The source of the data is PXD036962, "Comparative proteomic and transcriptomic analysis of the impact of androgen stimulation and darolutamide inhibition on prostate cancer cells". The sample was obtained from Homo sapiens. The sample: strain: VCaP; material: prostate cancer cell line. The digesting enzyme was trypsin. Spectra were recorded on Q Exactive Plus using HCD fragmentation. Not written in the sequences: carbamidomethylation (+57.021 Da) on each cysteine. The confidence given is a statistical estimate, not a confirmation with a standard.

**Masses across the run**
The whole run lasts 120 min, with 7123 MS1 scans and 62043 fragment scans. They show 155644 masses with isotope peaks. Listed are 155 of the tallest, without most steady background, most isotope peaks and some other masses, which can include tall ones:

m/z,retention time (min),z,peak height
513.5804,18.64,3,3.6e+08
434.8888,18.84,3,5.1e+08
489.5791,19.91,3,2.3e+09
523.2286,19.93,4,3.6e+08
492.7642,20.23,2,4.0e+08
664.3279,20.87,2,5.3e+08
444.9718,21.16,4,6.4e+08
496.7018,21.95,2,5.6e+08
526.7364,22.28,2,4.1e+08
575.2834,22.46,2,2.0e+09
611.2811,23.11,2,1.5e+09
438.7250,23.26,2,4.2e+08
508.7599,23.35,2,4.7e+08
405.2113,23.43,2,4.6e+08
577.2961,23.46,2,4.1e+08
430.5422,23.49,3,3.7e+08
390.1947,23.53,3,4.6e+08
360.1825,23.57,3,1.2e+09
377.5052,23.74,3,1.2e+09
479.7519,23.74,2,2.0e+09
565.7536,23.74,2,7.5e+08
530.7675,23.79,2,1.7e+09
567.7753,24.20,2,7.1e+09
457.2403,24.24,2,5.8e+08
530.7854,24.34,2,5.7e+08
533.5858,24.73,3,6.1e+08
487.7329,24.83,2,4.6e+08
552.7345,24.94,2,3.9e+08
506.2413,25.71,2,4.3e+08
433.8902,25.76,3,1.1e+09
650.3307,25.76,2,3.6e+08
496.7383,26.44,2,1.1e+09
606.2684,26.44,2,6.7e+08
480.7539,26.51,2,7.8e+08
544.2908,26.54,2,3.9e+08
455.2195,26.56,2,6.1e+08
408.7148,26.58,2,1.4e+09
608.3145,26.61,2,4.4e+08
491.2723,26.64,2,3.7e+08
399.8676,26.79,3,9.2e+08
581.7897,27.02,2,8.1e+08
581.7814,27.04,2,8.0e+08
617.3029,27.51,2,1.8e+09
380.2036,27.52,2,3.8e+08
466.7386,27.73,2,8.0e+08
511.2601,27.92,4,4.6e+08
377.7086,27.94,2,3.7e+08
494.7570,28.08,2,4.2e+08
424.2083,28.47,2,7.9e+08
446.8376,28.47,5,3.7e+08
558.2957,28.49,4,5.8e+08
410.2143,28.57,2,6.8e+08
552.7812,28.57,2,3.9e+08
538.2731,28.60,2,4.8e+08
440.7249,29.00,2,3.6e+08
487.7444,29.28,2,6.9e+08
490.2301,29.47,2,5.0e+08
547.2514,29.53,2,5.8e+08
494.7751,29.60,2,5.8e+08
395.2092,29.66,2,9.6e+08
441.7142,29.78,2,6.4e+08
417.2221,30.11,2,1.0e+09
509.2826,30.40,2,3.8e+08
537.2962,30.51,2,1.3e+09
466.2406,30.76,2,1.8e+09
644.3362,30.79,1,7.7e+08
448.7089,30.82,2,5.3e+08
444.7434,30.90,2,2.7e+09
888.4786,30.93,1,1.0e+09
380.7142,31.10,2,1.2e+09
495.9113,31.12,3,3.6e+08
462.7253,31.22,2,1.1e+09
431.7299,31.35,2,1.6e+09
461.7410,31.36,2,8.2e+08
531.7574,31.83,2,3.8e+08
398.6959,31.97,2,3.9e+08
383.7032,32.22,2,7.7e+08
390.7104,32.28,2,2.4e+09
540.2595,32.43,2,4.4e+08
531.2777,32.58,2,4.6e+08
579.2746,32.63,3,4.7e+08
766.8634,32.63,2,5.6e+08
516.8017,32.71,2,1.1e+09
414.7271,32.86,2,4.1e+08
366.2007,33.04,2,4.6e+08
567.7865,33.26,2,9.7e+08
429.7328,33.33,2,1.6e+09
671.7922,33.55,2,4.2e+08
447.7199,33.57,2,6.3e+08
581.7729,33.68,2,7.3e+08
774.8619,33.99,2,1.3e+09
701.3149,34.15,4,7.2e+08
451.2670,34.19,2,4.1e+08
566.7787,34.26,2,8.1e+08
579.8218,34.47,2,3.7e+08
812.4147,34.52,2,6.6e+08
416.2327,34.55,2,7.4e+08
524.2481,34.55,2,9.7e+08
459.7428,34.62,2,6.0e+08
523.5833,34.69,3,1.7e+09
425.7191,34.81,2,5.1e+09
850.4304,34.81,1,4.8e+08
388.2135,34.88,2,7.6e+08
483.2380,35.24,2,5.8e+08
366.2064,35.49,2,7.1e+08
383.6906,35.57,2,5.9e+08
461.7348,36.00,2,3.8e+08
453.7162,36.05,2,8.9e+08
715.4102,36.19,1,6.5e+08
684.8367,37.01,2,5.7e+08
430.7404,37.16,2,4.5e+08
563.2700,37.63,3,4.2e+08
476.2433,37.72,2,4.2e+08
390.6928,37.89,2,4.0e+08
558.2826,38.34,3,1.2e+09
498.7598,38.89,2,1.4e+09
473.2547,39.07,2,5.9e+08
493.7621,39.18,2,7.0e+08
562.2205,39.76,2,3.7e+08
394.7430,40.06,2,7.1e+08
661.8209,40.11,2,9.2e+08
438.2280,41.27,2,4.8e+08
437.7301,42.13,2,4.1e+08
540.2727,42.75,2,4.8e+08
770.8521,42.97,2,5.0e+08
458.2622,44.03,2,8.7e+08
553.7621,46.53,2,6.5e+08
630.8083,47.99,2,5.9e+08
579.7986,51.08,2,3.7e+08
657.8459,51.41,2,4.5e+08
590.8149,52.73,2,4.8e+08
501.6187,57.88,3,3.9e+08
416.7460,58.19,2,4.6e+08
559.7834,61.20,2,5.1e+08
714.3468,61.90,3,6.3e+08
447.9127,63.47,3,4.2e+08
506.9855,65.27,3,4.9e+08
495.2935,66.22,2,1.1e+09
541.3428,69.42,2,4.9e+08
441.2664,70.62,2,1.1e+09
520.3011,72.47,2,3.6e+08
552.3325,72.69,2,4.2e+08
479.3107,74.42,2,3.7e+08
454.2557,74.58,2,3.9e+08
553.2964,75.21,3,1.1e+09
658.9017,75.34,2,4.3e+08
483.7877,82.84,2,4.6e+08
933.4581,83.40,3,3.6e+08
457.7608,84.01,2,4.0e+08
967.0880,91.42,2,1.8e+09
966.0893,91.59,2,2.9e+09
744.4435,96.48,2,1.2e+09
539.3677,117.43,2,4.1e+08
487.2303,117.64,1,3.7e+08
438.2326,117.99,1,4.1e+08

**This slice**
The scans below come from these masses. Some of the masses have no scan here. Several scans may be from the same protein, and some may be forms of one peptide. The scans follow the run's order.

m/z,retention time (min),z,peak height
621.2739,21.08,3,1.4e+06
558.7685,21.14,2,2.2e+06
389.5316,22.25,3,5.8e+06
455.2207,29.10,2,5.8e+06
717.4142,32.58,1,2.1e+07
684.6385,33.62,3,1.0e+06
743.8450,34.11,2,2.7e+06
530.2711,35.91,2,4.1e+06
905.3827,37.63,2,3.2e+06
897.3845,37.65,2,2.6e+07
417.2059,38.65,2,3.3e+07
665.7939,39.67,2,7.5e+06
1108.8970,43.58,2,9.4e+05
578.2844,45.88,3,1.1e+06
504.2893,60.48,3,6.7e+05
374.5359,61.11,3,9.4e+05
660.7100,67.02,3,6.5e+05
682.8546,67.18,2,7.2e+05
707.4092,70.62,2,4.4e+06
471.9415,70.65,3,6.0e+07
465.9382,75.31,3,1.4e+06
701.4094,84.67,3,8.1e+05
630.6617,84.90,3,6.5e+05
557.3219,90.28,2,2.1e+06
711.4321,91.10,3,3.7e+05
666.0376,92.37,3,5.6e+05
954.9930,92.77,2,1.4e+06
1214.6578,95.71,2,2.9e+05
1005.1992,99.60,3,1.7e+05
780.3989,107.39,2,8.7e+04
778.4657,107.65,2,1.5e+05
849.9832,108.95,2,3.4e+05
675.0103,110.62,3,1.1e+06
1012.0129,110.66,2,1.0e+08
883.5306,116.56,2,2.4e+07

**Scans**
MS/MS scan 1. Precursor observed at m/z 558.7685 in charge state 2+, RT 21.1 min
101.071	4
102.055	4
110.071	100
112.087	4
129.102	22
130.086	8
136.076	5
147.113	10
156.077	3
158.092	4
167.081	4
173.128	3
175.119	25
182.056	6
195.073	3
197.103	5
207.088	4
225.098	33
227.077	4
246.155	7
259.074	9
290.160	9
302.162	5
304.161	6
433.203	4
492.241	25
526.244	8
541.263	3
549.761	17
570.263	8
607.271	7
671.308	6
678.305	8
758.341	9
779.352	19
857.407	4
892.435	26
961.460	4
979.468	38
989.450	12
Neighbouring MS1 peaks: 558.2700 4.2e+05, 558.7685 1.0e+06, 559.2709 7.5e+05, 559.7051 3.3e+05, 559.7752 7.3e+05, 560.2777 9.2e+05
Ions assigned: y1 +R at 175.12, y2 +E at 304.16, y4 +TS at 492.24, y5 +D at 607.27, y6 +A at 678.31, y7 +T at 779.35, y8 +L at 892.44, y9 +S at 979.47, b2 +HS at 225.10, y1-17 at 158.09, y9-18 at 961.46, b2-18 at 207.09, a2 at 197.10, precursor-18^2+ at 549.76, imm(E) at 102.06, imm(H) at 110.07, imm(R-17) at 112.09
Leading candidate: HSLTADTSER - high

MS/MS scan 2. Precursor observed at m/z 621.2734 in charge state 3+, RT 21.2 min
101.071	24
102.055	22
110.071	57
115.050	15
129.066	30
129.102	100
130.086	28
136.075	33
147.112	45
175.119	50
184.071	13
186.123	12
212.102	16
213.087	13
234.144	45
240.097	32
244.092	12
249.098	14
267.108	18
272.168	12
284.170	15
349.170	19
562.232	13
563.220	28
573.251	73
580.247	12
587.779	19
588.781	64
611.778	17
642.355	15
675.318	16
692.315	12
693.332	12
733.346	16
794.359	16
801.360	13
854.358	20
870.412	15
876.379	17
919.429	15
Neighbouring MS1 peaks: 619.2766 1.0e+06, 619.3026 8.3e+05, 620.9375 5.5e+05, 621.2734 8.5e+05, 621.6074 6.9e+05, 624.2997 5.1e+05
Ions assigned: y1 +K at 147.11, y2 +S at 234.14, y3 +N(+0.98) at 349.17, y9 at 854.36, b5 at 580.25, b6 +L at 693.33, y1-18 at 129.10, y1-17 at 130.09, b2-17 at 249.10, b5-18 at 562.23, b5-17 at 563.22, b6-18 at 675.32, a1 at 101.07, imm(E) at 102.06, imm(H) at 110.07, imm(Y) at 136.08
Leading candidate: QHGEQLGGGGSGGGGYNN(+0.98)SK - fairly high

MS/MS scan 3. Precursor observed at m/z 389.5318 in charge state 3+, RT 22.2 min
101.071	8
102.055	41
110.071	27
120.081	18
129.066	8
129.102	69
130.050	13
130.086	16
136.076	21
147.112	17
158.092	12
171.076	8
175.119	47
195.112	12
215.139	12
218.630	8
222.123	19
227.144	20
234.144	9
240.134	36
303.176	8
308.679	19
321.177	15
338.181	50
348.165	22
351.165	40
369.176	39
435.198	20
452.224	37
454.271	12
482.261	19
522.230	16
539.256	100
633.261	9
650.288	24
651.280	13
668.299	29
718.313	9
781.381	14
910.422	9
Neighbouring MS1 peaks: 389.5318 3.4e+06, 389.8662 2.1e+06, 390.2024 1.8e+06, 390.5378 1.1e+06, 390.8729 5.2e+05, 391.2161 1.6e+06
Ions assigned: y1 +R at 175.12, y2 +Y at 338.18, y3 +N at 452.22, y4 +S at 539.26, y5 +E at 668.30, y6 +L at 781.38, y7 +E at 910.42, y1-17 at 158.09, y3-17 at 435.20, y4-17 at 522.23, y5-18 at 650.29, b2-17 at 240.13, b2-18^2+ at 120.08, b3-17 at 369.18, b4-17 at 482.26, a1 at 101.07, imm(E) at 102.06, imm(Y) at 136.08
Leading candidate: QKELESNYR - high

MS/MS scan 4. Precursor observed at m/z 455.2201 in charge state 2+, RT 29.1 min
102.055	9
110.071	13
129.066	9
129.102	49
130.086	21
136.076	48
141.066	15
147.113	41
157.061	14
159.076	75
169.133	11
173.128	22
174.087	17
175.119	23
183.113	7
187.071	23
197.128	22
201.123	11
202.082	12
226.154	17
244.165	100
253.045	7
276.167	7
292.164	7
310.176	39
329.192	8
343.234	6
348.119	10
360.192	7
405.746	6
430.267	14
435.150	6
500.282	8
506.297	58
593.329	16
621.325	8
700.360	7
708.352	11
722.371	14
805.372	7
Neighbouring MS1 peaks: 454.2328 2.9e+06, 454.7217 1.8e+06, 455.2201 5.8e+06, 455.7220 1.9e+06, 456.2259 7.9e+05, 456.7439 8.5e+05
Ions assigned: y1 +K at 147.11, y2 +P at 244.17, y3 +V at 343.23, y4 +S at 430.27, y5 +Y at 593.33, y6 +D at 708.35, b2 +NS at 202.08, y1-18 at 129.10, y1-17 at 130.09, y2-18 at 226.15, a2 at 174.09, imm(Y) at 136.08
Leading candidate: NSDYSVPK - high

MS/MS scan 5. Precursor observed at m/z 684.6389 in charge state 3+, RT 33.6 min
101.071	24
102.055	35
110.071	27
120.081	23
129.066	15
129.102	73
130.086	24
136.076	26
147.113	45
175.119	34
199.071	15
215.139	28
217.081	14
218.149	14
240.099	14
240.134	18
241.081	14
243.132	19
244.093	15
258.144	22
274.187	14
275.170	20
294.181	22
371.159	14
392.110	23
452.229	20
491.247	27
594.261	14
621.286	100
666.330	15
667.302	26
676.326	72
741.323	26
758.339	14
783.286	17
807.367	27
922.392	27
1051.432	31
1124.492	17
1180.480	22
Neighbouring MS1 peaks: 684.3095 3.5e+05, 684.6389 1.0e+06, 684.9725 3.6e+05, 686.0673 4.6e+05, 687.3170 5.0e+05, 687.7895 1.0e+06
Ions assigned: y1 +K at 147.11, y2 +Q at 275.17, y4 +SE at 491.25, y6 +GQ at 676.33, y7 +M at 807.37, y8 +D at 922.39, y9 +E at 1051.43, y10 +E at 1180.48, b7 at 758.34, y1-18 at 129.10, y1-17 at 130.09, y2-17 at 258.14, b2-17 at 240.13, b2-18^2+ at 120.08, b7-17 at 741.32, b7-17^2+ at 371.16, a1 at 101.07, SE-18 internal at 199.07, LE-28 internal at 215.14, SE internal at 217.08, LE internal at 243.13, imm(E) at 102.06
Leading candidate: QKN(+0.98)SGQNLEEDMGQSEQK as its M+1 isotope - low or QKNSGQN(+0.98)LEEDMGQSEQK as its M+1 isotope - very low or QKNSGQ(+0.98)NLEEDMGQSEQK as its M+1 isotope - very low

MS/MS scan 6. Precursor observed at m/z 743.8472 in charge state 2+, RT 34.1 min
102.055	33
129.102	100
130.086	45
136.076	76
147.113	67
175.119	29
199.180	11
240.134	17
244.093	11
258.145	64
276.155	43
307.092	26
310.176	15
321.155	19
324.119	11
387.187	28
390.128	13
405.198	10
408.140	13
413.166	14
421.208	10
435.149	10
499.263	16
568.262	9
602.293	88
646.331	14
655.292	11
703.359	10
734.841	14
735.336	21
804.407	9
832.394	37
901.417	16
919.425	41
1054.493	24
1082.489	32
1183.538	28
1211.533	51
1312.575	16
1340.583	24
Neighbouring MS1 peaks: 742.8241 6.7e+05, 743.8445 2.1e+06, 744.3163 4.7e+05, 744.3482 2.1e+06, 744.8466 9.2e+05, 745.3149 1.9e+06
Ions assigned: y1 +K at 147.11, y2 +E at 276.16, y3 +E at 405.20, y4 +Y at 568.26, y5 +S at 655.29, b4 at 499.26, b5 +F at 646.33, b6 +G at 703.36, b7 +E at 832.39, b8 +S at 919.43, b9 +Y at 1082.49, b10 +E at 1211.53, b11 +E at 1340.58, y1-18 at 129.10, y1-17 at 130.09, y2-18 at 258.15, y3-18 at 387.19, y11-18 at 1312.58, b8-18 at 901.42, a9 at 1054.49, a10 at 1183.54, precursor-18^2+ at 734.84, precursor-17^2+ at 735.34, NE internal at 244.09, imm(E) at 102.06, imm(Y) at 136.08
Leading candidate: RVNEFGESYEEK - high

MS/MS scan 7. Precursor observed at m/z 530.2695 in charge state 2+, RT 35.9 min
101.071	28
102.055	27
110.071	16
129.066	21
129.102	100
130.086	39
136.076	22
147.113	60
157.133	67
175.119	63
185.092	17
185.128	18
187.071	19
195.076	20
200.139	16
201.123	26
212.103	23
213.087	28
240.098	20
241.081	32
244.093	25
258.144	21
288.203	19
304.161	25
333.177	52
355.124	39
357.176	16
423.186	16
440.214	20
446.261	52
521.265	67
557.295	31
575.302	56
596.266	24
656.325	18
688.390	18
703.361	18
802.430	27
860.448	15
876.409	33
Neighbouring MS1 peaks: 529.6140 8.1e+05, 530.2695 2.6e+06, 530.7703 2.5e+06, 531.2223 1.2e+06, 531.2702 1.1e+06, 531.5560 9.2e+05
Ions assigned: y1 +K at 147.11, y3 +GE at 333.18, y4 +L at 446.26, y5 +E at 575.30, y6 +I at 688.39, y7 +N at 802.43, y1-18 at 129.10, y1-17 at 130.09, y2-18 at 258.14, y5-18 at 557.30, b2-18 at 240.10, b2-17 at 241.08, b3-17 at 355.12, b5-18 at 596.27, a1 at 101.07, precursor-18^2+ at 521.27, GE internal at 187.07, EN internal at 244.09, ENI internal at 357.18, imm(E) at 102.06
Leading candidate: QENIELGEK - high

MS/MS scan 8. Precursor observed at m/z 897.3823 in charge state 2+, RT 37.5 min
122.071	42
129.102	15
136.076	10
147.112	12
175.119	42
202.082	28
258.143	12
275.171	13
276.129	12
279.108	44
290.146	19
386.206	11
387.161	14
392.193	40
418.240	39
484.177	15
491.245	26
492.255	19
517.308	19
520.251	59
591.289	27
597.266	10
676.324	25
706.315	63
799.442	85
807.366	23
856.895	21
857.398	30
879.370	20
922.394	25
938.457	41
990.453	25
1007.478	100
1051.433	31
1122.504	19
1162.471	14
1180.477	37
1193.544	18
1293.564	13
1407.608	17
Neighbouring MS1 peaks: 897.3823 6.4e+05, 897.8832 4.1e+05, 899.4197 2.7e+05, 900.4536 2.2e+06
Ions assigned: y1 +K at 147.11, y2 +Q at 275.17, y4 +SE at 491.25, y6 +GQ at 676.32, y7 +M at 807.37, y8 +D at 922.39, y9 +E at 1051.43, y10 +E at 1180.48, y11 +L at 1293.56, y12 +N at 1407.61, b2 +NS at 202.08, b4 +GQ at 387.16, y1-18 at 129.10, y2-17 at 258.14, y3-18 at 386.21, y10-18 at 1162.47, b5-17 at 484.18, b6-17 at 597.27
Leading candidate: NSGQNLEEDMGQSEQK - high

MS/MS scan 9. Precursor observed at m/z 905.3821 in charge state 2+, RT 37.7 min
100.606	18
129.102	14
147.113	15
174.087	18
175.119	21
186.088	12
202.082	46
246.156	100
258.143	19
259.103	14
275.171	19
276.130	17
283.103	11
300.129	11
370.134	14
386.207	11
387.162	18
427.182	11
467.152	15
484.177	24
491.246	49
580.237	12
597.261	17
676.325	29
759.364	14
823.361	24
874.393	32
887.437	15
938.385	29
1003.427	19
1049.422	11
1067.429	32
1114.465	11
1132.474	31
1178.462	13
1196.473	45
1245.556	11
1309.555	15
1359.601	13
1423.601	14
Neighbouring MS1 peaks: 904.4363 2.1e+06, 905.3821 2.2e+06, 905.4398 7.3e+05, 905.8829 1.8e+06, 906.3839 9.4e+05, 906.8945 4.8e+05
Against scan 8, the neutral mass is about 16.00 Da heavier. Shared peaks include scan 8's b2, b4, y1, y2, y4 and y6. Moved by the same mass: scan 8's y7 to 823.36, y8 to 938.39, y9 to 1067.43, y10 to 1196.47, y11 to 1309.56.
Ions assigned: y1 +K at 147.11, y2 +Q at 275.17, y4 +SE at 491.25, y6 +GQ at 676.33, y7 +M(+15.99) at 823.36, y8 +D at 938.39, y9 +E at 1067.43, y10 +E at 1196.47, y11 +L at 1309.56, y12 +N at 1423.60, b2 +NS at 202.08, b3 +G at 259.10, b4 +Q at 387.16, y1-18 at 129.10, y2-17 at 258.14, y3-18 at 386.21, y7-64 at 759.36, y8-64 at 874.39, y9-64 at 1003.43, y9-18 at 1049.42, y10-64 at 1132.47, y10-18 at 1178.46, y11-64 at 1245.56, y12-64 at 1359.60, b4-17 at 370.13, b5-17 at 484.18, b6-17 at 597.26, a2 at 174.09, GQ internal at 186.09, GQN internal at 300.13
Leading candidate: NSGQNLEEDM(+15.99)GQSEQK - high

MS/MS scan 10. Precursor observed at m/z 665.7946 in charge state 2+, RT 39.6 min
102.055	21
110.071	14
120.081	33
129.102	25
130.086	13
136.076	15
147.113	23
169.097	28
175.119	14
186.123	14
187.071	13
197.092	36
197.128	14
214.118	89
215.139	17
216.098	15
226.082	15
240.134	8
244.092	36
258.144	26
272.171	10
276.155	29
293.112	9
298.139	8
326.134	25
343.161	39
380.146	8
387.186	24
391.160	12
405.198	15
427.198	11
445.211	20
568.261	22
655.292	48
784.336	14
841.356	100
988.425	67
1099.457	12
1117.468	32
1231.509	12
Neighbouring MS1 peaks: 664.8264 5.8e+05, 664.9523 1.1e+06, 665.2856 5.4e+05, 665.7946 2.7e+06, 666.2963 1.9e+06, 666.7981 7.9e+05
Compared with scan 6, this peptide measures about 156.11 Da lighter. The peaks in common include scan 6's y1, y2, y3, y4 and y5. Shifted by that mass: that scan's b4 to 343.16 (b3 here).
Ions assigned: y1 +K at 147.11, y2 +E at 276.16, y3 +E at 405.20, y4 +Y at 568.26, y5 +S at 655.29, y6 +E at 784.34, y7 +G at 841.36, y8 +F at 988.43, y9 +E at 1117.47, y10 +N at 1231.51, b2 +VN at 214.12, b3 +E at 343.16, y1-18 at 129.10, y1-17 at 130.09, y2-18 at 258.14, y3-18 at 387.19, y9-18 at 1099.46, b2-17 at 197.09, b3-17 at 326.13, a2 at 186.12, GE internal at 187.07, NE-28 internal at 216.10, NE-18 internal at 226.08, NE internal at 244.09, YE internal at 293.11, ESY internal at 380.15, NEF internal at 391.16, imm(E) at 102.06, imm(F) at 120.08, imm(Y) at 136.08
Leading candidate: VNEFGESYEEK - high

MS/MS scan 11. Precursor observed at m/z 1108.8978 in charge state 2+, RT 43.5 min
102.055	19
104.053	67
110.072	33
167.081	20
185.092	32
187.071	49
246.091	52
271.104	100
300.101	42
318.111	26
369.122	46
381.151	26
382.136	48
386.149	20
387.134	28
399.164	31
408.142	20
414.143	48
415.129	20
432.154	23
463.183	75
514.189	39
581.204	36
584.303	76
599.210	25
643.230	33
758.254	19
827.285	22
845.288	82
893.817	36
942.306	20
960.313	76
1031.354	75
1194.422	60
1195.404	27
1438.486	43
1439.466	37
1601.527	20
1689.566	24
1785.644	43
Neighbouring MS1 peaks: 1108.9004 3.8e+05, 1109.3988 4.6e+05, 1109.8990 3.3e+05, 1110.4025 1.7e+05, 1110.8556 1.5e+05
Ions assigned: y2 +HD at 271.10, y3 +Q at 399.16, y4 +D at 514.19, y5 +E at 643.23, y6 +D at 758.25, y7 +S at 845.29, y8 +D at 960.31, y9 +A at 1031.35, y10 +Y at 1194.42, y12 +DE at 1438.49, y15 +PSY at 1785.64, b2 +EG at 187.07, b3 +M at 318.11, b4 +N at 432.15, y3-18 at 381.15, y3-17 at 382.14, y7-18 at 827.29, y8-18 at 942.31, b3-18 at 300.10, b4-18 at 414.14, b4-17 at 415.13, b6-17 at 599.21, a1 at 102.06, PS-18 internal at 167.08, PS internal at 185.09, MN internal at 246.09, YDE internal at 408.14, PSYD internal at 463.18, imm(M) at 104.05, imm(H) at 110.07
Leading candidate: EGMNPSYDEYADSDEDQHD - high

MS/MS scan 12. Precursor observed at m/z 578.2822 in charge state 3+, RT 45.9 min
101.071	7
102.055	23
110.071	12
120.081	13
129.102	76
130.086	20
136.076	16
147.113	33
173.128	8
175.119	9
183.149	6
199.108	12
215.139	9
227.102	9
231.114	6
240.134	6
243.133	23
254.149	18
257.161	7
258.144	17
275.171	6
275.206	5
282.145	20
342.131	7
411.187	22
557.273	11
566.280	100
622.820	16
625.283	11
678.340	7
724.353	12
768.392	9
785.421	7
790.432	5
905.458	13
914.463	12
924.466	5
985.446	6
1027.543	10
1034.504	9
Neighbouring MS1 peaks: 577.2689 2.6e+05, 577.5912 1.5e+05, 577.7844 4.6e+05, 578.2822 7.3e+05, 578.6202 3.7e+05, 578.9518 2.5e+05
Ions assigned: y1 +K at 147.11, y2 +K at 275.21, y6 at 790.43, y7 +D at 905.46, y8 +E at 1034.50, y9^2+ +P at 566.28, y10^2+ +L at 622.82, y1-18 at 129.10, y1-17 at 130.09, y9-18^2+ at 557.27, y11-18^2+ at 678.34, a1 at 102.06, PED internal at 342.13
Leading candidate: EDLELPEDEEEKKK as its M+2 isotope - high

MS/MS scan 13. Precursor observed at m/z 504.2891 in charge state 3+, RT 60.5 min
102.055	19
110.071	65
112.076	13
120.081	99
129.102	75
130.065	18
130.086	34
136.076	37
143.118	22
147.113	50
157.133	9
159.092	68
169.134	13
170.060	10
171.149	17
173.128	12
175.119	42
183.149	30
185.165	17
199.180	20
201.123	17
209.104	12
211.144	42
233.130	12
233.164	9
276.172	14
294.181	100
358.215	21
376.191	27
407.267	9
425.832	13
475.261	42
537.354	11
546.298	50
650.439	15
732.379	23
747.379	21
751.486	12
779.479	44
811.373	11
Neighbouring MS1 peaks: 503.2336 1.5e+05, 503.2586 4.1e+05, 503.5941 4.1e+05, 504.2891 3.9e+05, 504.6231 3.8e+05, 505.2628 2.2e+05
Ions assigned: y1 +R at 175.12, y3 +SN at 376.19, y4 +V at 475.26, y5 +A at 546.30, y6 +W at 732.38, b5 at 537.35, b6 +L at 650.44, b7 +E at 779.48, a2 at 185.17, a7 at 751.49, imm(E) at 102.06, imm(W) at 159.09
Leading candidate: VLRPALEWAVSNR - high

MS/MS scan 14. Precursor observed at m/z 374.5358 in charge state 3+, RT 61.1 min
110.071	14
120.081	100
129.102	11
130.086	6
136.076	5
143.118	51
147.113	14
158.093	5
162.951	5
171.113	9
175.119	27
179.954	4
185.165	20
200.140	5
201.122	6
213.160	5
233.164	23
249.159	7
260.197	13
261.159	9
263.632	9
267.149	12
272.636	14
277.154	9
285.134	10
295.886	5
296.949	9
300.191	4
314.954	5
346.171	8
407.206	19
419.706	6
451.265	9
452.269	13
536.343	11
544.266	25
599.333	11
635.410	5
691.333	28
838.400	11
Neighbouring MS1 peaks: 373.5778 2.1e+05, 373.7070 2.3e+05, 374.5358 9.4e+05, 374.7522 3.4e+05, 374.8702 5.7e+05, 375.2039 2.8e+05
Ions assigned: y1 +R at 175.12, y3 +TM at 407.21, y4 +H at 544.27, y4^2+ at 272.64, y5 +F at 691.33, y5^2+ at 346.17, y6 +F at 838.40, y6^2+ at 419.71, b2 +AV at 171.11, y1-17 at 158.09, y4-18^2+ at 263.63, a2 at 143.12, VL-28 internal at 185.17, VL internal at 213.16, LF-28 internal at 233.16, LF internal at 261.16, FH internal at 285.13, imm(H) at 110.07, imm(F) at 120.08
Leading candidate: AVLFFHTMR - high

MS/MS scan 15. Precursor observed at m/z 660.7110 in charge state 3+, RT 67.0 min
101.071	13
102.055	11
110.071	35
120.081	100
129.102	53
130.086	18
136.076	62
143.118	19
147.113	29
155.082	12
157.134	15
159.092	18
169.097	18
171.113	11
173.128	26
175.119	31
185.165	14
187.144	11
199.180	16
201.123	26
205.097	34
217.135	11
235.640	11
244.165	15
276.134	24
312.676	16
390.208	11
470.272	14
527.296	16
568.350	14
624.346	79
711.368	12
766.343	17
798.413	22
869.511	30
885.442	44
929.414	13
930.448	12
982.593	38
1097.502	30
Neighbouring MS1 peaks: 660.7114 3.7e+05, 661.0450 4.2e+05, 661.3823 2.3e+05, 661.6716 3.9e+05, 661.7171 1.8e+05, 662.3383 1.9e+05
Ions assigned: y1 +R at 175.12, y4 +PPT at 470.27, y4^2+ at 235.64, y5 +G at 527.30, y6 +P at 624.35, y6^2+ at 312.68, y8 +SS at 798.41, y9 +S at 885.44, b8 at 869.51, b9 +L at 982.59, imm(Q) at 101.07, imm(E) at 102.06
Leading candidate: KLVEQLTGLISSSPGPPTR - high

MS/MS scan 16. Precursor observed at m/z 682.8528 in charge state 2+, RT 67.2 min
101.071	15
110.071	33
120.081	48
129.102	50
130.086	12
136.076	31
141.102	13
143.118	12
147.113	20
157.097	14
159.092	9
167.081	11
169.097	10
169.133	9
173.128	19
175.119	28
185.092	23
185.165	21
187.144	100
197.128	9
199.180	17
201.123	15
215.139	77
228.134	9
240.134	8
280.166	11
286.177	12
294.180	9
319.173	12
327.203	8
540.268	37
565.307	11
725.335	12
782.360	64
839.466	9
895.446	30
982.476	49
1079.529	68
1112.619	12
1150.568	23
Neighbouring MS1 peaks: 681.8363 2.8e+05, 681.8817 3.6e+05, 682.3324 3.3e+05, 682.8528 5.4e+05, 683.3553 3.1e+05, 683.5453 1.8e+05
Ions assigned: y1 +R at 175.12, y3 +GS at 319.17, y5 +FV at 565.31, y6 +C at 725.34, y7 +G at 782.36, y8 +L at 895.45, y9 +S at 982.48, y10 +P at 1079.53, y10^2+ at 540.27, y11 +A at 1150.57, b2 +TL at 215.14, b3 +A at 286.18, b2-18 at 197.13, a2 at 187.14, VG-28 internal at 129.10, AP-28 internal at 141.10, VG internal at 157.10, PS-18 internal at 167.08, AP internal at 169.10, SL-28 internal at 173.13, PS internal at 185.09, SL internal at 201.12, imm(F) at 120.08
Leading candidate: TLAPSLGCFVGSR - high

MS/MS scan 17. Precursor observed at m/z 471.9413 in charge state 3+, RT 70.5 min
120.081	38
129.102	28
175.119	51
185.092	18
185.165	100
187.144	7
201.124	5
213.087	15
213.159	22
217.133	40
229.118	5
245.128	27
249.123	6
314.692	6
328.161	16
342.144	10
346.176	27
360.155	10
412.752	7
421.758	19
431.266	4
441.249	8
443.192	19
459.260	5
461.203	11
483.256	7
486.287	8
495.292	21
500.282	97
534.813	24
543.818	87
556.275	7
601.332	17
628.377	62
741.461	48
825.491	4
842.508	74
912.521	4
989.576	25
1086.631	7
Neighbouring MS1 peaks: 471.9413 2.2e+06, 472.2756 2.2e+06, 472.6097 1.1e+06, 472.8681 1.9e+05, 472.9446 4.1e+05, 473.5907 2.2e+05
Ions assigned: y1 +R at 175.12, y4 +PLD at 500.28, y5 +K at 628.38, y5^2+ at 314.69, y6 +I at 741.46, y7 +T at 842.51, y7^2+ at 421.76, y8 +F at 989.58, y8^2+ at 495.29, y9 +P at 1086.63, y9^2+ at 543.82, y10^2+ +D at 601.33, b2 +VL at 213.16, y4-17 at 483.26, y7-18^2+ at 412.75, y8-18^2+ at 486.29, y9-18^2+ at 534.81, a2 at 185.17, DP-28 internal at 185.09, LD-28 internal at 201.12, DP internal at 213.09, PF-28 internal at 217.13, LD internal at 229.12, PF internal at 245.13, FT internal at 249.12, PFT internal at 346.18, DPF internal at 360.16, PFTI internal at 459.26, DPFT internal at 461.20, imm(F) at 120.08
Leading candidate: VLDPFTIKPLDR - high

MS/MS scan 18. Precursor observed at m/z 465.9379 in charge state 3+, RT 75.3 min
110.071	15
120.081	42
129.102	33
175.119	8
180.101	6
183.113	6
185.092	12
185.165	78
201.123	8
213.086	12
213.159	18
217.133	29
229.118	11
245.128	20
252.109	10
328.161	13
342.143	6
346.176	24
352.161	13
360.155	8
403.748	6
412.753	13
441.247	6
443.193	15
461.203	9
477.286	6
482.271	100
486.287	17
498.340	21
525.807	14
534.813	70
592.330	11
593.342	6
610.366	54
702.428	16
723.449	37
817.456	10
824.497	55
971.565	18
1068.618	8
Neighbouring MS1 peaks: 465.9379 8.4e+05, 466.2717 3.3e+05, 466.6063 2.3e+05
Against scan 17, the neutral mass is about 18.01 Da lighter. The peaks in common include that scan's b2 and y1. Shifted by that mass, divided by the ion's charge: that scan's y4 to 482.27, y5 to 610.37, y6 to 723.45, y7 to 824.50, y7^2+ to 412.75.
Ions assigned: y1 +R at 175.12, y4 +PLD(-18.01) at 482.27, y5 +K at 610.37, y6 +I at 723.45, y7 +T at 824.50, y7^2+ at 412.75, y8 +F at 971.57, y8^2+ at 486.29, y9 +P at 1068.62, y9^2+ at 534.81, y10^2+ +D at 592.33, b2 +VL at 213.16, y5-17 at 593.34, y7-18^2+ at 403.75, y8-18^2+ at 477.29, y9-18^2+ at 525.81, a2 at 185.17, DP-28 internal at 185.09, LD-28 internal at 201.12, DP internal at 213.09, PF-28 internal at 217.13, LD internal at 229.12, PF internal at 245.13, PFT internal at 346.18, DPF internal at 360.16, DPFT internal at 461.20, imm(F) at 120.08
Leading candidate: VLDPFTIKPLD(-18.01)R - fairly high

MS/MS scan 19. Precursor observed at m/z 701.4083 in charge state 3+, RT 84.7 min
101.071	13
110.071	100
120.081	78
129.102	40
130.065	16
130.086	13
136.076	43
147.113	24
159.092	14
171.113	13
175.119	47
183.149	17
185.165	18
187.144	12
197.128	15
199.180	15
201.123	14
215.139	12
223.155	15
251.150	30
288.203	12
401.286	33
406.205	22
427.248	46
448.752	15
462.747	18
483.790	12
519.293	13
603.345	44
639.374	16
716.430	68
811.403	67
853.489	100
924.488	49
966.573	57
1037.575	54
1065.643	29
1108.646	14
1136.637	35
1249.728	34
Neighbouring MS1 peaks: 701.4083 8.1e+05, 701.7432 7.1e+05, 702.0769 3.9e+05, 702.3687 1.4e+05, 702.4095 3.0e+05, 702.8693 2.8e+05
Ions assigned: y1 +R at 175.12, y2 +I at 288.20, y3 +L at 401.29, y5 +SD at 603.35, y6 +L at 716.43, y7 +H at 853.49, y7^2+ at 427.25, y8 +L at 966.57, y8^2+ at 483.79, y9 +V at 1065.64, b7 at 811.40, b7^2+ at 406.21, b8 +L at 924.49, b8^2+ at 462.75, b9 +L at 1037.58, b9^2+ at 519.29, b10 +V at 1136.64, b11 +L at 1249.73, a10 at 1108.65, LS internal at 201.12, LH-28 internal at 223.16, LH internal at 251.15, imm(H) at 110.07
Leading candidate: LRNPTNDLLVLHLSDLIR - high

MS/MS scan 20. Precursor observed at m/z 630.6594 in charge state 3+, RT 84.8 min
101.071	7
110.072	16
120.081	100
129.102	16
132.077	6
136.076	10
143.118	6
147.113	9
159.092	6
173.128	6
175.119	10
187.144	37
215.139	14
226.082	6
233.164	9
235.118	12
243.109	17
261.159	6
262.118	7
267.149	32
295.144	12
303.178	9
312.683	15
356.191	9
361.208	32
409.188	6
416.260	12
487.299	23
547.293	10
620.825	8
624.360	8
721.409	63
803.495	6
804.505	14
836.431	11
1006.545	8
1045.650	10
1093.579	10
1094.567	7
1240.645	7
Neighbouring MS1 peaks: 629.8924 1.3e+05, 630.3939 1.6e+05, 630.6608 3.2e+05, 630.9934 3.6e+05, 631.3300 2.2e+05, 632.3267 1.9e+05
Ions assigned: y1 +R at 175.12, y3 +AG at 303.18, y4 +L at 416.26, y5 +A at 487.30, y6 +H at 624.36, y6^2+ at 312.68, y7 +P at 721.41, y7^2+ at 361.21, y8 +D at 836.43, y10 +GL at 1006.55, y11 +S at 1093.58, y11^2+ at 547.29, y12 +F at 1240.65, y12^2+ at 620.83, b2 +FF at 295.14, b3 +N at 409.19, a2 at 267.15, LF-28 internal at 233.16, PH internal at 235.12, NQ internal at 243.11, LF internal at 261.16, FN internal at 262.12, NQL internal at 356.19, imm(Q) at 101.07, imm(H) at 110.07, imm(F) at 120.08
Leading candidate: FFNQLFSGLDPHALAGR - high

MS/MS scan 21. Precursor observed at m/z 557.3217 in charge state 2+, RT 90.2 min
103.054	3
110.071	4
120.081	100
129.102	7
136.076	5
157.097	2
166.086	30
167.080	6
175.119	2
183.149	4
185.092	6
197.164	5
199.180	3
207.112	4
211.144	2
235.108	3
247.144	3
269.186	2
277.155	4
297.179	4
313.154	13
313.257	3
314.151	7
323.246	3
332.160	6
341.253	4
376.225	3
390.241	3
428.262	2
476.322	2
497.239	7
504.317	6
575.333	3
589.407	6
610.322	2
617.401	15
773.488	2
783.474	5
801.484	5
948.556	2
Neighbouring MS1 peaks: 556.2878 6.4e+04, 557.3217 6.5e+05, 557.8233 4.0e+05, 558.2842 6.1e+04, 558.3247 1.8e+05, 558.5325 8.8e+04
Ions assigned: no assignments
Leading candidate: no reliable match

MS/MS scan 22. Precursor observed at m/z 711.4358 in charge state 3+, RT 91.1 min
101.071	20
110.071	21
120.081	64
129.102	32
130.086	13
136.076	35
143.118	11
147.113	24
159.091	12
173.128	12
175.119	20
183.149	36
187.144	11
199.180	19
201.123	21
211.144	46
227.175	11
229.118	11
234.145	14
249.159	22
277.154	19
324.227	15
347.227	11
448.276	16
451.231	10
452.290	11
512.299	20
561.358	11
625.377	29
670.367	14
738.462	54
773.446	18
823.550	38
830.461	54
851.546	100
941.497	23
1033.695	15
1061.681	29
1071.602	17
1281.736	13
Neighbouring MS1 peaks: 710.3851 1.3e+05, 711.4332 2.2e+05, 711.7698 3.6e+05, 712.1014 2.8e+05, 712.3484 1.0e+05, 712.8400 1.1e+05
Ions assigned: y1 +K at 147.11, y2 +S at 234.15, y3 +L at 347.23, y4 +T at 448.28, y5 +I at 561.36, y7 +PD at 773.45, y8 +G at 830.46, y10 +LQ at 1071.60, y12 +PL at 1281.74, b4 at 512.30, b5 +L at 625.38, b6 +L at 738.46, b7 +L at 851.55, b9 +PL at 1061.68, y1-18 at 129.10, y1-17 at 130.09, y9-17 at 941.50, a7 at 823.55, LS-28 internal at 173.13, LP-28 internal at 183.15, LL-28 internal at 199.18, LS internal at 201.12, LP internal at 211.14, LL internal at 227.18, DI internal at 229.12, LLP internal at 324.23, imm(Q) at 101.07
Leading candidate: RLNQLLLPLLQGPDITLSK - high

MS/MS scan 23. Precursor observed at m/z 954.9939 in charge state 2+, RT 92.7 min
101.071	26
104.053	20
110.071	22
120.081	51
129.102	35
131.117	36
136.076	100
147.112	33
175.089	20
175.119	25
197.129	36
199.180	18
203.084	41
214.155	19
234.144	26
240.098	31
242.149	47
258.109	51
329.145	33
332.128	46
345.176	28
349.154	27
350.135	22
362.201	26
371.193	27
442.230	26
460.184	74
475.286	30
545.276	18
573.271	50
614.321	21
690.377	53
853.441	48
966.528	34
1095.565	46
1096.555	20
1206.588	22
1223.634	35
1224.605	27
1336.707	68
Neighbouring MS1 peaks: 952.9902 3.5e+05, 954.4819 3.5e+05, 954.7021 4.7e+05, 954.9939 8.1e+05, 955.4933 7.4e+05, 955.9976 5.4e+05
Ions assigned: y1 +K at 147.11, y2 +S at 234.14, y3 +Q at 362.20, y4 +I at 475.29, y6 +SQ at 690.38, y7 +Y at 853.44, y8 +I at 966.53, y9 +E at 1095.57, y10 +Q at 1223.63, y11 +I at 1336.71, b2 +MA at 203.08, b3 +E at 332.13, b4 +Q at 460.18, b5 +I at 573.27, y1-18 at 129.10, y3-17 at 345.18, y10-17 at 1206.59, a2 at 175.09, a5 at 545.28, QI-28 internal at 214.16, EQ-18 internal at 240.10, QI internal at 242.15, EQ internal at 258.11, AEQ internal at 329.15, EQI internal at 371.19, AEQI internal at 442.23, imm(Q) at 101.07, imm(M) at 104.05, imm(Y) at 136.08
Leading candidate: MAEQIIQEIYSQIQSK - high

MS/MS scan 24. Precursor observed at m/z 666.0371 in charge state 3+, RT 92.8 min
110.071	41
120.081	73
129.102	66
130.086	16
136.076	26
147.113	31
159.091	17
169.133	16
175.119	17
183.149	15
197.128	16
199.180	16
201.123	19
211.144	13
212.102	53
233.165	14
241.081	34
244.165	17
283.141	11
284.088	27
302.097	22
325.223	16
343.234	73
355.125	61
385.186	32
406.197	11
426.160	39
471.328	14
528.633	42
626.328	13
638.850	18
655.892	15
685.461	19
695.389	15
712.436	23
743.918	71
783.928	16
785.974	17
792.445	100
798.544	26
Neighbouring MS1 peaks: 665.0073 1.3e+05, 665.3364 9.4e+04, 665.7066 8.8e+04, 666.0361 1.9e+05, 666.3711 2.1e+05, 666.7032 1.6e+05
Ions assigned: y1 +K at 147.11, y3 +PV at 343.23, y4 +K at 471.33, y6 +TL at 685.46, y7 +L at 798.54, y11^2+ at 655.89, y12^2+ +L at 712.44, y13^2+ +F at 785.97, b2 +(+27.99)-DP at 241.08, b3 +N at 355.13, b4 +A at 426.16, y1-18 at 129.10, y1-17 at 130.09, y3-18 at 325.22, PV-28 internal at 169.13, PV internal at 197.13, PN internal at 212.10, PNA internal at 283.14, imm(H) at 110.07, imm(F) at 120.08
Leading candidate: (+27.99)-DPNAFLFDHLLTLKPVK - fairly high

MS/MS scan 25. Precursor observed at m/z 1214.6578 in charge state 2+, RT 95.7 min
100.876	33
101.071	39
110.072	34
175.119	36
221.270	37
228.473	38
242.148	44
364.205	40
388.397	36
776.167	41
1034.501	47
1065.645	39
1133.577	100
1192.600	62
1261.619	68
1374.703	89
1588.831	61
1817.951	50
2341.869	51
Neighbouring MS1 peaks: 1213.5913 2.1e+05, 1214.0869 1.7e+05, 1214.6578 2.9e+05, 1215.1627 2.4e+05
Ions assigned: y1 +R at 175.12, y8 at 1034.50, y9 +V at 1133.58, y10 +Q at 1261.62, y11 +L at 1374.70, y13 +TL at 1588.83, b2 +QI at 242.15, a1 at 101.07
Leading candidate: QIAAQTNLTLLQVNNWFINAR - fairly high

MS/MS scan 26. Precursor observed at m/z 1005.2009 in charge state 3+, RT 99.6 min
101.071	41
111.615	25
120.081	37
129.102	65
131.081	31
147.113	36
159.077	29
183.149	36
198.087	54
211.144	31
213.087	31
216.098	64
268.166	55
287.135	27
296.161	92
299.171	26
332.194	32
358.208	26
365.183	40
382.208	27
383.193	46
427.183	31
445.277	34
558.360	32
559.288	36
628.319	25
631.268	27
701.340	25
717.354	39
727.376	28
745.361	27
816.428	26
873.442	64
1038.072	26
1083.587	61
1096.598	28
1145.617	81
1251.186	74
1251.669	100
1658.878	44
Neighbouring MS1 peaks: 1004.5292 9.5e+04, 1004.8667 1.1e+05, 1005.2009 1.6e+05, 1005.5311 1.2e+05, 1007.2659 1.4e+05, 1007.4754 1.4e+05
Ions assigned: y1 +K at 147.11, y2^2+ +N at 131.08, y3 +P at 358.21, y7 at 717.35, y8 +V at 816.43, y9 +G at 873.44, y11 +PI at 1083.59, b5 at 559.29, b6 +W at 745.36, y1-18 at 129.10, b3-64 at 268.17, b4-64 at 382.21, ALN internal at 299.17
Leading candidate: M(+15.99)ALNLWPVPHGLEDLLNPIGVTGSNPNK as its M+1 isotope - fairly high

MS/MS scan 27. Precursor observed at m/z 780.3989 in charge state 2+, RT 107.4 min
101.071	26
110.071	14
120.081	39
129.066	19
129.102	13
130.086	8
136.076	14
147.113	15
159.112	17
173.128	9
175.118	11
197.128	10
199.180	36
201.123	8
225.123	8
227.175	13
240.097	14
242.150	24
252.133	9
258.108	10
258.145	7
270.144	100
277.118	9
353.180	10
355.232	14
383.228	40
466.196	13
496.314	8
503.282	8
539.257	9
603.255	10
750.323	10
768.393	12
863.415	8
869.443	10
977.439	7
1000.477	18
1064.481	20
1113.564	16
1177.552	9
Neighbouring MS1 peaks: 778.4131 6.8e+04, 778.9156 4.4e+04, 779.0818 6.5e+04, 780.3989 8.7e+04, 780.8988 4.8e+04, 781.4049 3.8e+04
Ions assigned: y1 +K at 147.11, y4 +GM(+15.99)D at 466.20, y5 +H at 603.26, y6 +F at 750.32, y9 +SNL at 1064.48, b2 +(+27.99)-LQ at 270.14, b3 +L at 383.23, b4 +L at 496.31, y1-18 at 129.10, y1-17 at 130.09, y5-64 at 539.26, y9-64 at 1000.48, y10-64 at 1113.56, b2-18 at 252.13, a2 at 242.15, a3 at 355.23, LS-28 internal at 173.13, LL-28 internal at 199.18, LS internal at 201.12, LL internal at 227.18, imm(Q) at 101.07, imm(H) at 110.07, imm(F) at 120.08
Leading candidate: (+27.99)-LQLLSNLFHGM(+15.99)DK - fairly high

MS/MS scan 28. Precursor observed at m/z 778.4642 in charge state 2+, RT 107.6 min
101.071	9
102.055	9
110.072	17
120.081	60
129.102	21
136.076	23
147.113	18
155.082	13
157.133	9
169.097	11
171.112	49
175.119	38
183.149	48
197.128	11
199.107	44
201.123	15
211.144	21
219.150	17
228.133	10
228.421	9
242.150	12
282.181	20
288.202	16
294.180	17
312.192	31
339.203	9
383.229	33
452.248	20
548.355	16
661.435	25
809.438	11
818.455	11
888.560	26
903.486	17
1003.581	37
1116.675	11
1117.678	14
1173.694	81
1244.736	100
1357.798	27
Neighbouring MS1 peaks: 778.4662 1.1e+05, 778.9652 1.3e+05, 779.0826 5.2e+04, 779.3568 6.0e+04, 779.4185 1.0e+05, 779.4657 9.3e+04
Ions assigned: y1 +R at 175.12, y2 +L at 288.20, y4 +LF at 548.36, y5 +I at 661.44, y7 +NI at 888.56, y8 +D at 1003.58, y9 +L at 1116.68, y10 +G at 1173.69, y11 +A at 1244.74, y12 +I at 1357.80, b2 +TP at 199.11, b3 +I at 312.19, b4 +A at 383.23, b3-18 at 294.18, a2 at 171.11, PI-28 internal at 183.15, PI internal at 211.14, NI internal at 228.13, IAG internal at 242.15, PIA internal at 282.18, PIAG internal at 339.20, imm(F) at 120.08, y9 isotope at 1117.68
Leading candidate: TPIAGLDNIILFLR - high

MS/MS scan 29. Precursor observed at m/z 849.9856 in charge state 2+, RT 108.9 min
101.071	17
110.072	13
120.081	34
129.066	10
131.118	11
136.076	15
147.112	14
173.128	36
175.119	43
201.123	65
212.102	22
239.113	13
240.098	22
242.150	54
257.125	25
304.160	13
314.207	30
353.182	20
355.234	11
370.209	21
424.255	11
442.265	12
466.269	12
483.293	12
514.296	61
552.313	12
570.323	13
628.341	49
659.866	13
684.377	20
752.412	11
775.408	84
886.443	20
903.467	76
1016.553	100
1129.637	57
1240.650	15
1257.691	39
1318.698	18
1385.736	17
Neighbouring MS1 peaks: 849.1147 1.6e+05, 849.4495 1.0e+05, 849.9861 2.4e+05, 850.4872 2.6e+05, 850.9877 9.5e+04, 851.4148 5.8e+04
Ions assigned: y1 +R at 175.12, y2 +E at 304.16, y4 +PL at 514.30, y5 +N at 628.34, y6 +F at 775.41, y7 +Q at 903.47, y8 +L at 1016.55, y9 +L at 1129.64, y10 +Q at 1257.69, b2 +SL at 201.12, b3 +I at 314.21, b4 +Q at 442.27, b5 +Q at 570.32, y7-17 at 886.44, y11-18^2+ at 684.38, b4-18 at 424.26, b5-18 at 552.31, a2 at 173.13, NP internal at 212.10, IQ internal at 242.15, QQ internal at 257.13, LIQ internal at 355.23, IQQ internal at 370.21, LIQQ internal at 483.29, imm(Q) at 101.07, imm(F) at 120.08
Leading candidate: SLIQQLLQFNPLER - high

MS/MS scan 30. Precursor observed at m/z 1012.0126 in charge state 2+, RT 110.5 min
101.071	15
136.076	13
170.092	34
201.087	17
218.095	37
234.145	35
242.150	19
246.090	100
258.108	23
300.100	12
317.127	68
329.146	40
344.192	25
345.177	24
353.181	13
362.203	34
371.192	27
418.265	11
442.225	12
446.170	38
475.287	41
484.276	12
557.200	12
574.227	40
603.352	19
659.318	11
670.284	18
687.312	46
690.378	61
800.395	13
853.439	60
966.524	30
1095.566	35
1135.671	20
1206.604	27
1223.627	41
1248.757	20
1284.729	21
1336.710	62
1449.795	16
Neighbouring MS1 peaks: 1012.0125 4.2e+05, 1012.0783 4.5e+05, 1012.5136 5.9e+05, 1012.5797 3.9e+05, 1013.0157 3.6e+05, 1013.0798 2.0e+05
Compared with scan 23, this peptide measures about 114.04 Da heavier. The peaks in common include that scan's y3, y4, y6, y7, y8, y9, y10 and y11. Shifted by that mass: scan 23's b2 to 317.13 (b3 here), b3 to 446.17 (b4 here), b4 to 574.23 (b5 here), b5 to 687.31 (b6 here).
Ions assigned: y2 +SK at 234.15, y3 +Q at 362.20, y4 +I at 475.29, y6 +SQ at 690.38, y7 +Y at 853.44, y8 +I at 966.52, y9 +E at 1095.57, y10 +Q at 1223.63, y11 +I at 1336.71, y12 +I at 1449.80, b2 +NM at 246.09, b3 +A at 317.13, b4 +E at 446.17, b5 +Q at 574.23, b6 +I at 687.31, b7 +I at 800.40, y3-18 at 344.19, y3-17 at 345.18, y10-17 at 1206.60, b3-17 at 300.10, b5-17 at 557.20, b6-17 at 670.28, a2 at 218.10, a6 at 659.32, AE internal at 201.09, QI internal at 242.15, EQ internal at 258.11, AEQ internal at 329.15, EQI-18 internal at 353.18, EQI internal at 371.19, EQII internal at 484.28, imm(Q) at 101.07, imm(Y) at 136.08
Leading candidate: NMAEQIIQEIYSQIQSK - high

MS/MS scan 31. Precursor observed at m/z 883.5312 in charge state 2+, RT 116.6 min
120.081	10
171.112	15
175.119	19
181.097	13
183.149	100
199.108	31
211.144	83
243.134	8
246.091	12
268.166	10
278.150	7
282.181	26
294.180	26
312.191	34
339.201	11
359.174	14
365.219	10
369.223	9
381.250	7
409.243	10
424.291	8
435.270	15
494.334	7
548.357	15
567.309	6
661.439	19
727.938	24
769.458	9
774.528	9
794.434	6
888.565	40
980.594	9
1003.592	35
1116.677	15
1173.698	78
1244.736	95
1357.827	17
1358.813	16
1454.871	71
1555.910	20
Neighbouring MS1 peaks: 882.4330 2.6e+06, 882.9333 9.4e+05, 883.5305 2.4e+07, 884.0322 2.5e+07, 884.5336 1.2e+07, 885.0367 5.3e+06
Against scan 28, this peptide measures about 210.13 Da heavier. Recurring here: scan 28's y4, y5, y7, y8, y9, y10, y11 and y12. Moved by the same mass: scan 28's b2 to 409.24 (b4 here).
Ions assigned: y1 +R at 175.12, y3 +FL at 435.27, y4 +L at 548.36, y5 +I at 661.44, y6 +I at 774.53, y7 +N at 888.57, y8 +D at 1003.59, y9 +L at 1116.68, y10 +G at 1173.70, y11 +A at 1244.74, y12 +I at 1357.83, y13 +P at 1454.87, y13^2+ at 727.94, y14 +T at 1555.91, b2 +LP at 211.14, b3 +T at 312.19, b4 +P at 409.24, y14-18^2+ at 769.46, b3-18 at 294.18, a2 at 183.15, a4 at 381.25, GL internal at 171.11, PT-18 internal at 181.10, PT internal at 199.11, PIA internal at 282.18, PIAG internal at 339.20, PIAGLD internal at 567.31, imm(F) at 120.08
Leading candidate: LPTPIAGLDNIILFLR - high

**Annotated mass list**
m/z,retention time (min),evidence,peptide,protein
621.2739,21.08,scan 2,QHGEQLGGGGSGGGGYNN(+0.98)SK,PUM1
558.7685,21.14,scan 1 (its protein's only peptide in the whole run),HSLTADTSER,SLC9A2 (rests on one peptide)
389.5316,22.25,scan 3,QKELESNYR,OS9
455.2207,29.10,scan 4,NSDYSVPK,ATP11C
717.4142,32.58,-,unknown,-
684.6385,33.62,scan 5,QKN(+0.98)SGQNLEEDMGQSEQK as its M+1 isotope (uncertain),GRPEL1
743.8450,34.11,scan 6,RVNEFGESYEEK,CLPTM1L
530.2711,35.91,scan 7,QENIELGEK,TXLNG
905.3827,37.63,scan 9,NSGQNLEEDM(+15.99)GQSEQK,GRPEL1
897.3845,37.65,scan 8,NSGQNLEEDMGQSEQK,GRPEL1
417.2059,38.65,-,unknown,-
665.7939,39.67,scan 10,VNEFGESYEEK,CLPTM1L
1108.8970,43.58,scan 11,EGMNPSYDEYADSDEDQHD,SSRP1
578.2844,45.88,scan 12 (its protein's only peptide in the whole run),EDLELPEDEEEKKK as its M+2 isotope,HSP90AA4P (rests on one peptide)
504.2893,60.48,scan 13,VLRPALEWAVSNR,RMND5A
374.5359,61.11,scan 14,AVLFFHTMR,TKT
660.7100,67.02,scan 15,KLVEQLTGLISSSPGPPTR,HEATR5B
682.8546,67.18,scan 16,TLAPSLGCFVGSR,TSPO
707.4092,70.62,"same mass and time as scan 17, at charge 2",VLDPFTIKPLDR,TKT
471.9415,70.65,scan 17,VLDPFTIKPLDR,TKT
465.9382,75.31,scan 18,VLDPFTIKPLD(-18.01)R,TKT
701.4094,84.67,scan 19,LRNPTNDLLVLHLSDLIR,HEATR5B
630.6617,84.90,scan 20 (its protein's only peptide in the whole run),FFNQLFSGLDPHALAGR,CSAD (rests on one peptide)
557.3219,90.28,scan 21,unknown,-
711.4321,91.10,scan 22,RLNQLLLPLLQGPDITLSK,ANAPC5
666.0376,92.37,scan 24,(+27.99)-DPNAFLFDHLLTLKPVK,EIF3M
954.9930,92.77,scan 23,MAEQIIQEIYSQIQSK,TKT
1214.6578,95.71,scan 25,QIAAQTNLTLLQVNNWFINAR,PKNOX1 (or a close relative)
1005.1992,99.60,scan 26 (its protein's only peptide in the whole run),M(+15.99)ALNLWPVPHGLEDLLNPIGVTGSNPNK as its M+1 isotope,PIK3CA (rests on one peptide)
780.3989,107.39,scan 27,(+27.99)-LQLLSNLFHGM(+15.99)DK,EIF3M
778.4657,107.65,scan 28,TPIAGLDNIILFLR,LIMCH1
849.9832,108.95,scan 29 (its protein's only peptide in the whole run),SLIQQLLQFNPLER,RPS6KC1 (rests on one peptide)
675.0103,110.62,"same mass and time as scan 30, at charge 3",NMAEQIIQEIYSQIQSK,TKT
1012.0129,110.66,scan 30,NMAEQIIQEIYSQIQSK,TKT
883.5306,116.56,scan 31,LPTPIAGLDNIILFLR,LIMCH1

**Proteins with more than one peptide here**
- Scans 5, 8 and 9: 2 peptides of GrpE protein homolog 1, mitochondrial (GRPEL1, Q9HAV7). These scans cover residues 33-50 of its 217 residues.
- Scans 6 and 10: 2 peptides of Lipid scramblase CLPTM1L (CLPTM1L, Q96KA5). These scans cover residues 519-530 of its 538 residues.
- Scans 14, 17, 18, 23 and 30: 4 peptides of Transketolase (TKT, P29401). These scans cover residues 49-57, 265-281 and 531-542 of its 623 residues.
- Scans 15 and 19: 2 peptides of HEAT repeat-containing protein 5B (HEATR5B, Q9P2D3). These scans cover residues 51-69 and 1280-1297 of its 2071 residues.
- Scans 24 and 27: 2 peptides of Eukaryotic translation initiation factor 3 subunit M (EIF3M, Q7L2H7). These scans cover residues 103-115 and 214-230 of its 374 residues.
- Scans 28 and 31: 2 peptides of LIM and calponin homology domains-containing protein 1 (LIMCH1, Q9UPQ0). These scans cover residues 72-87 of its 1083 residues.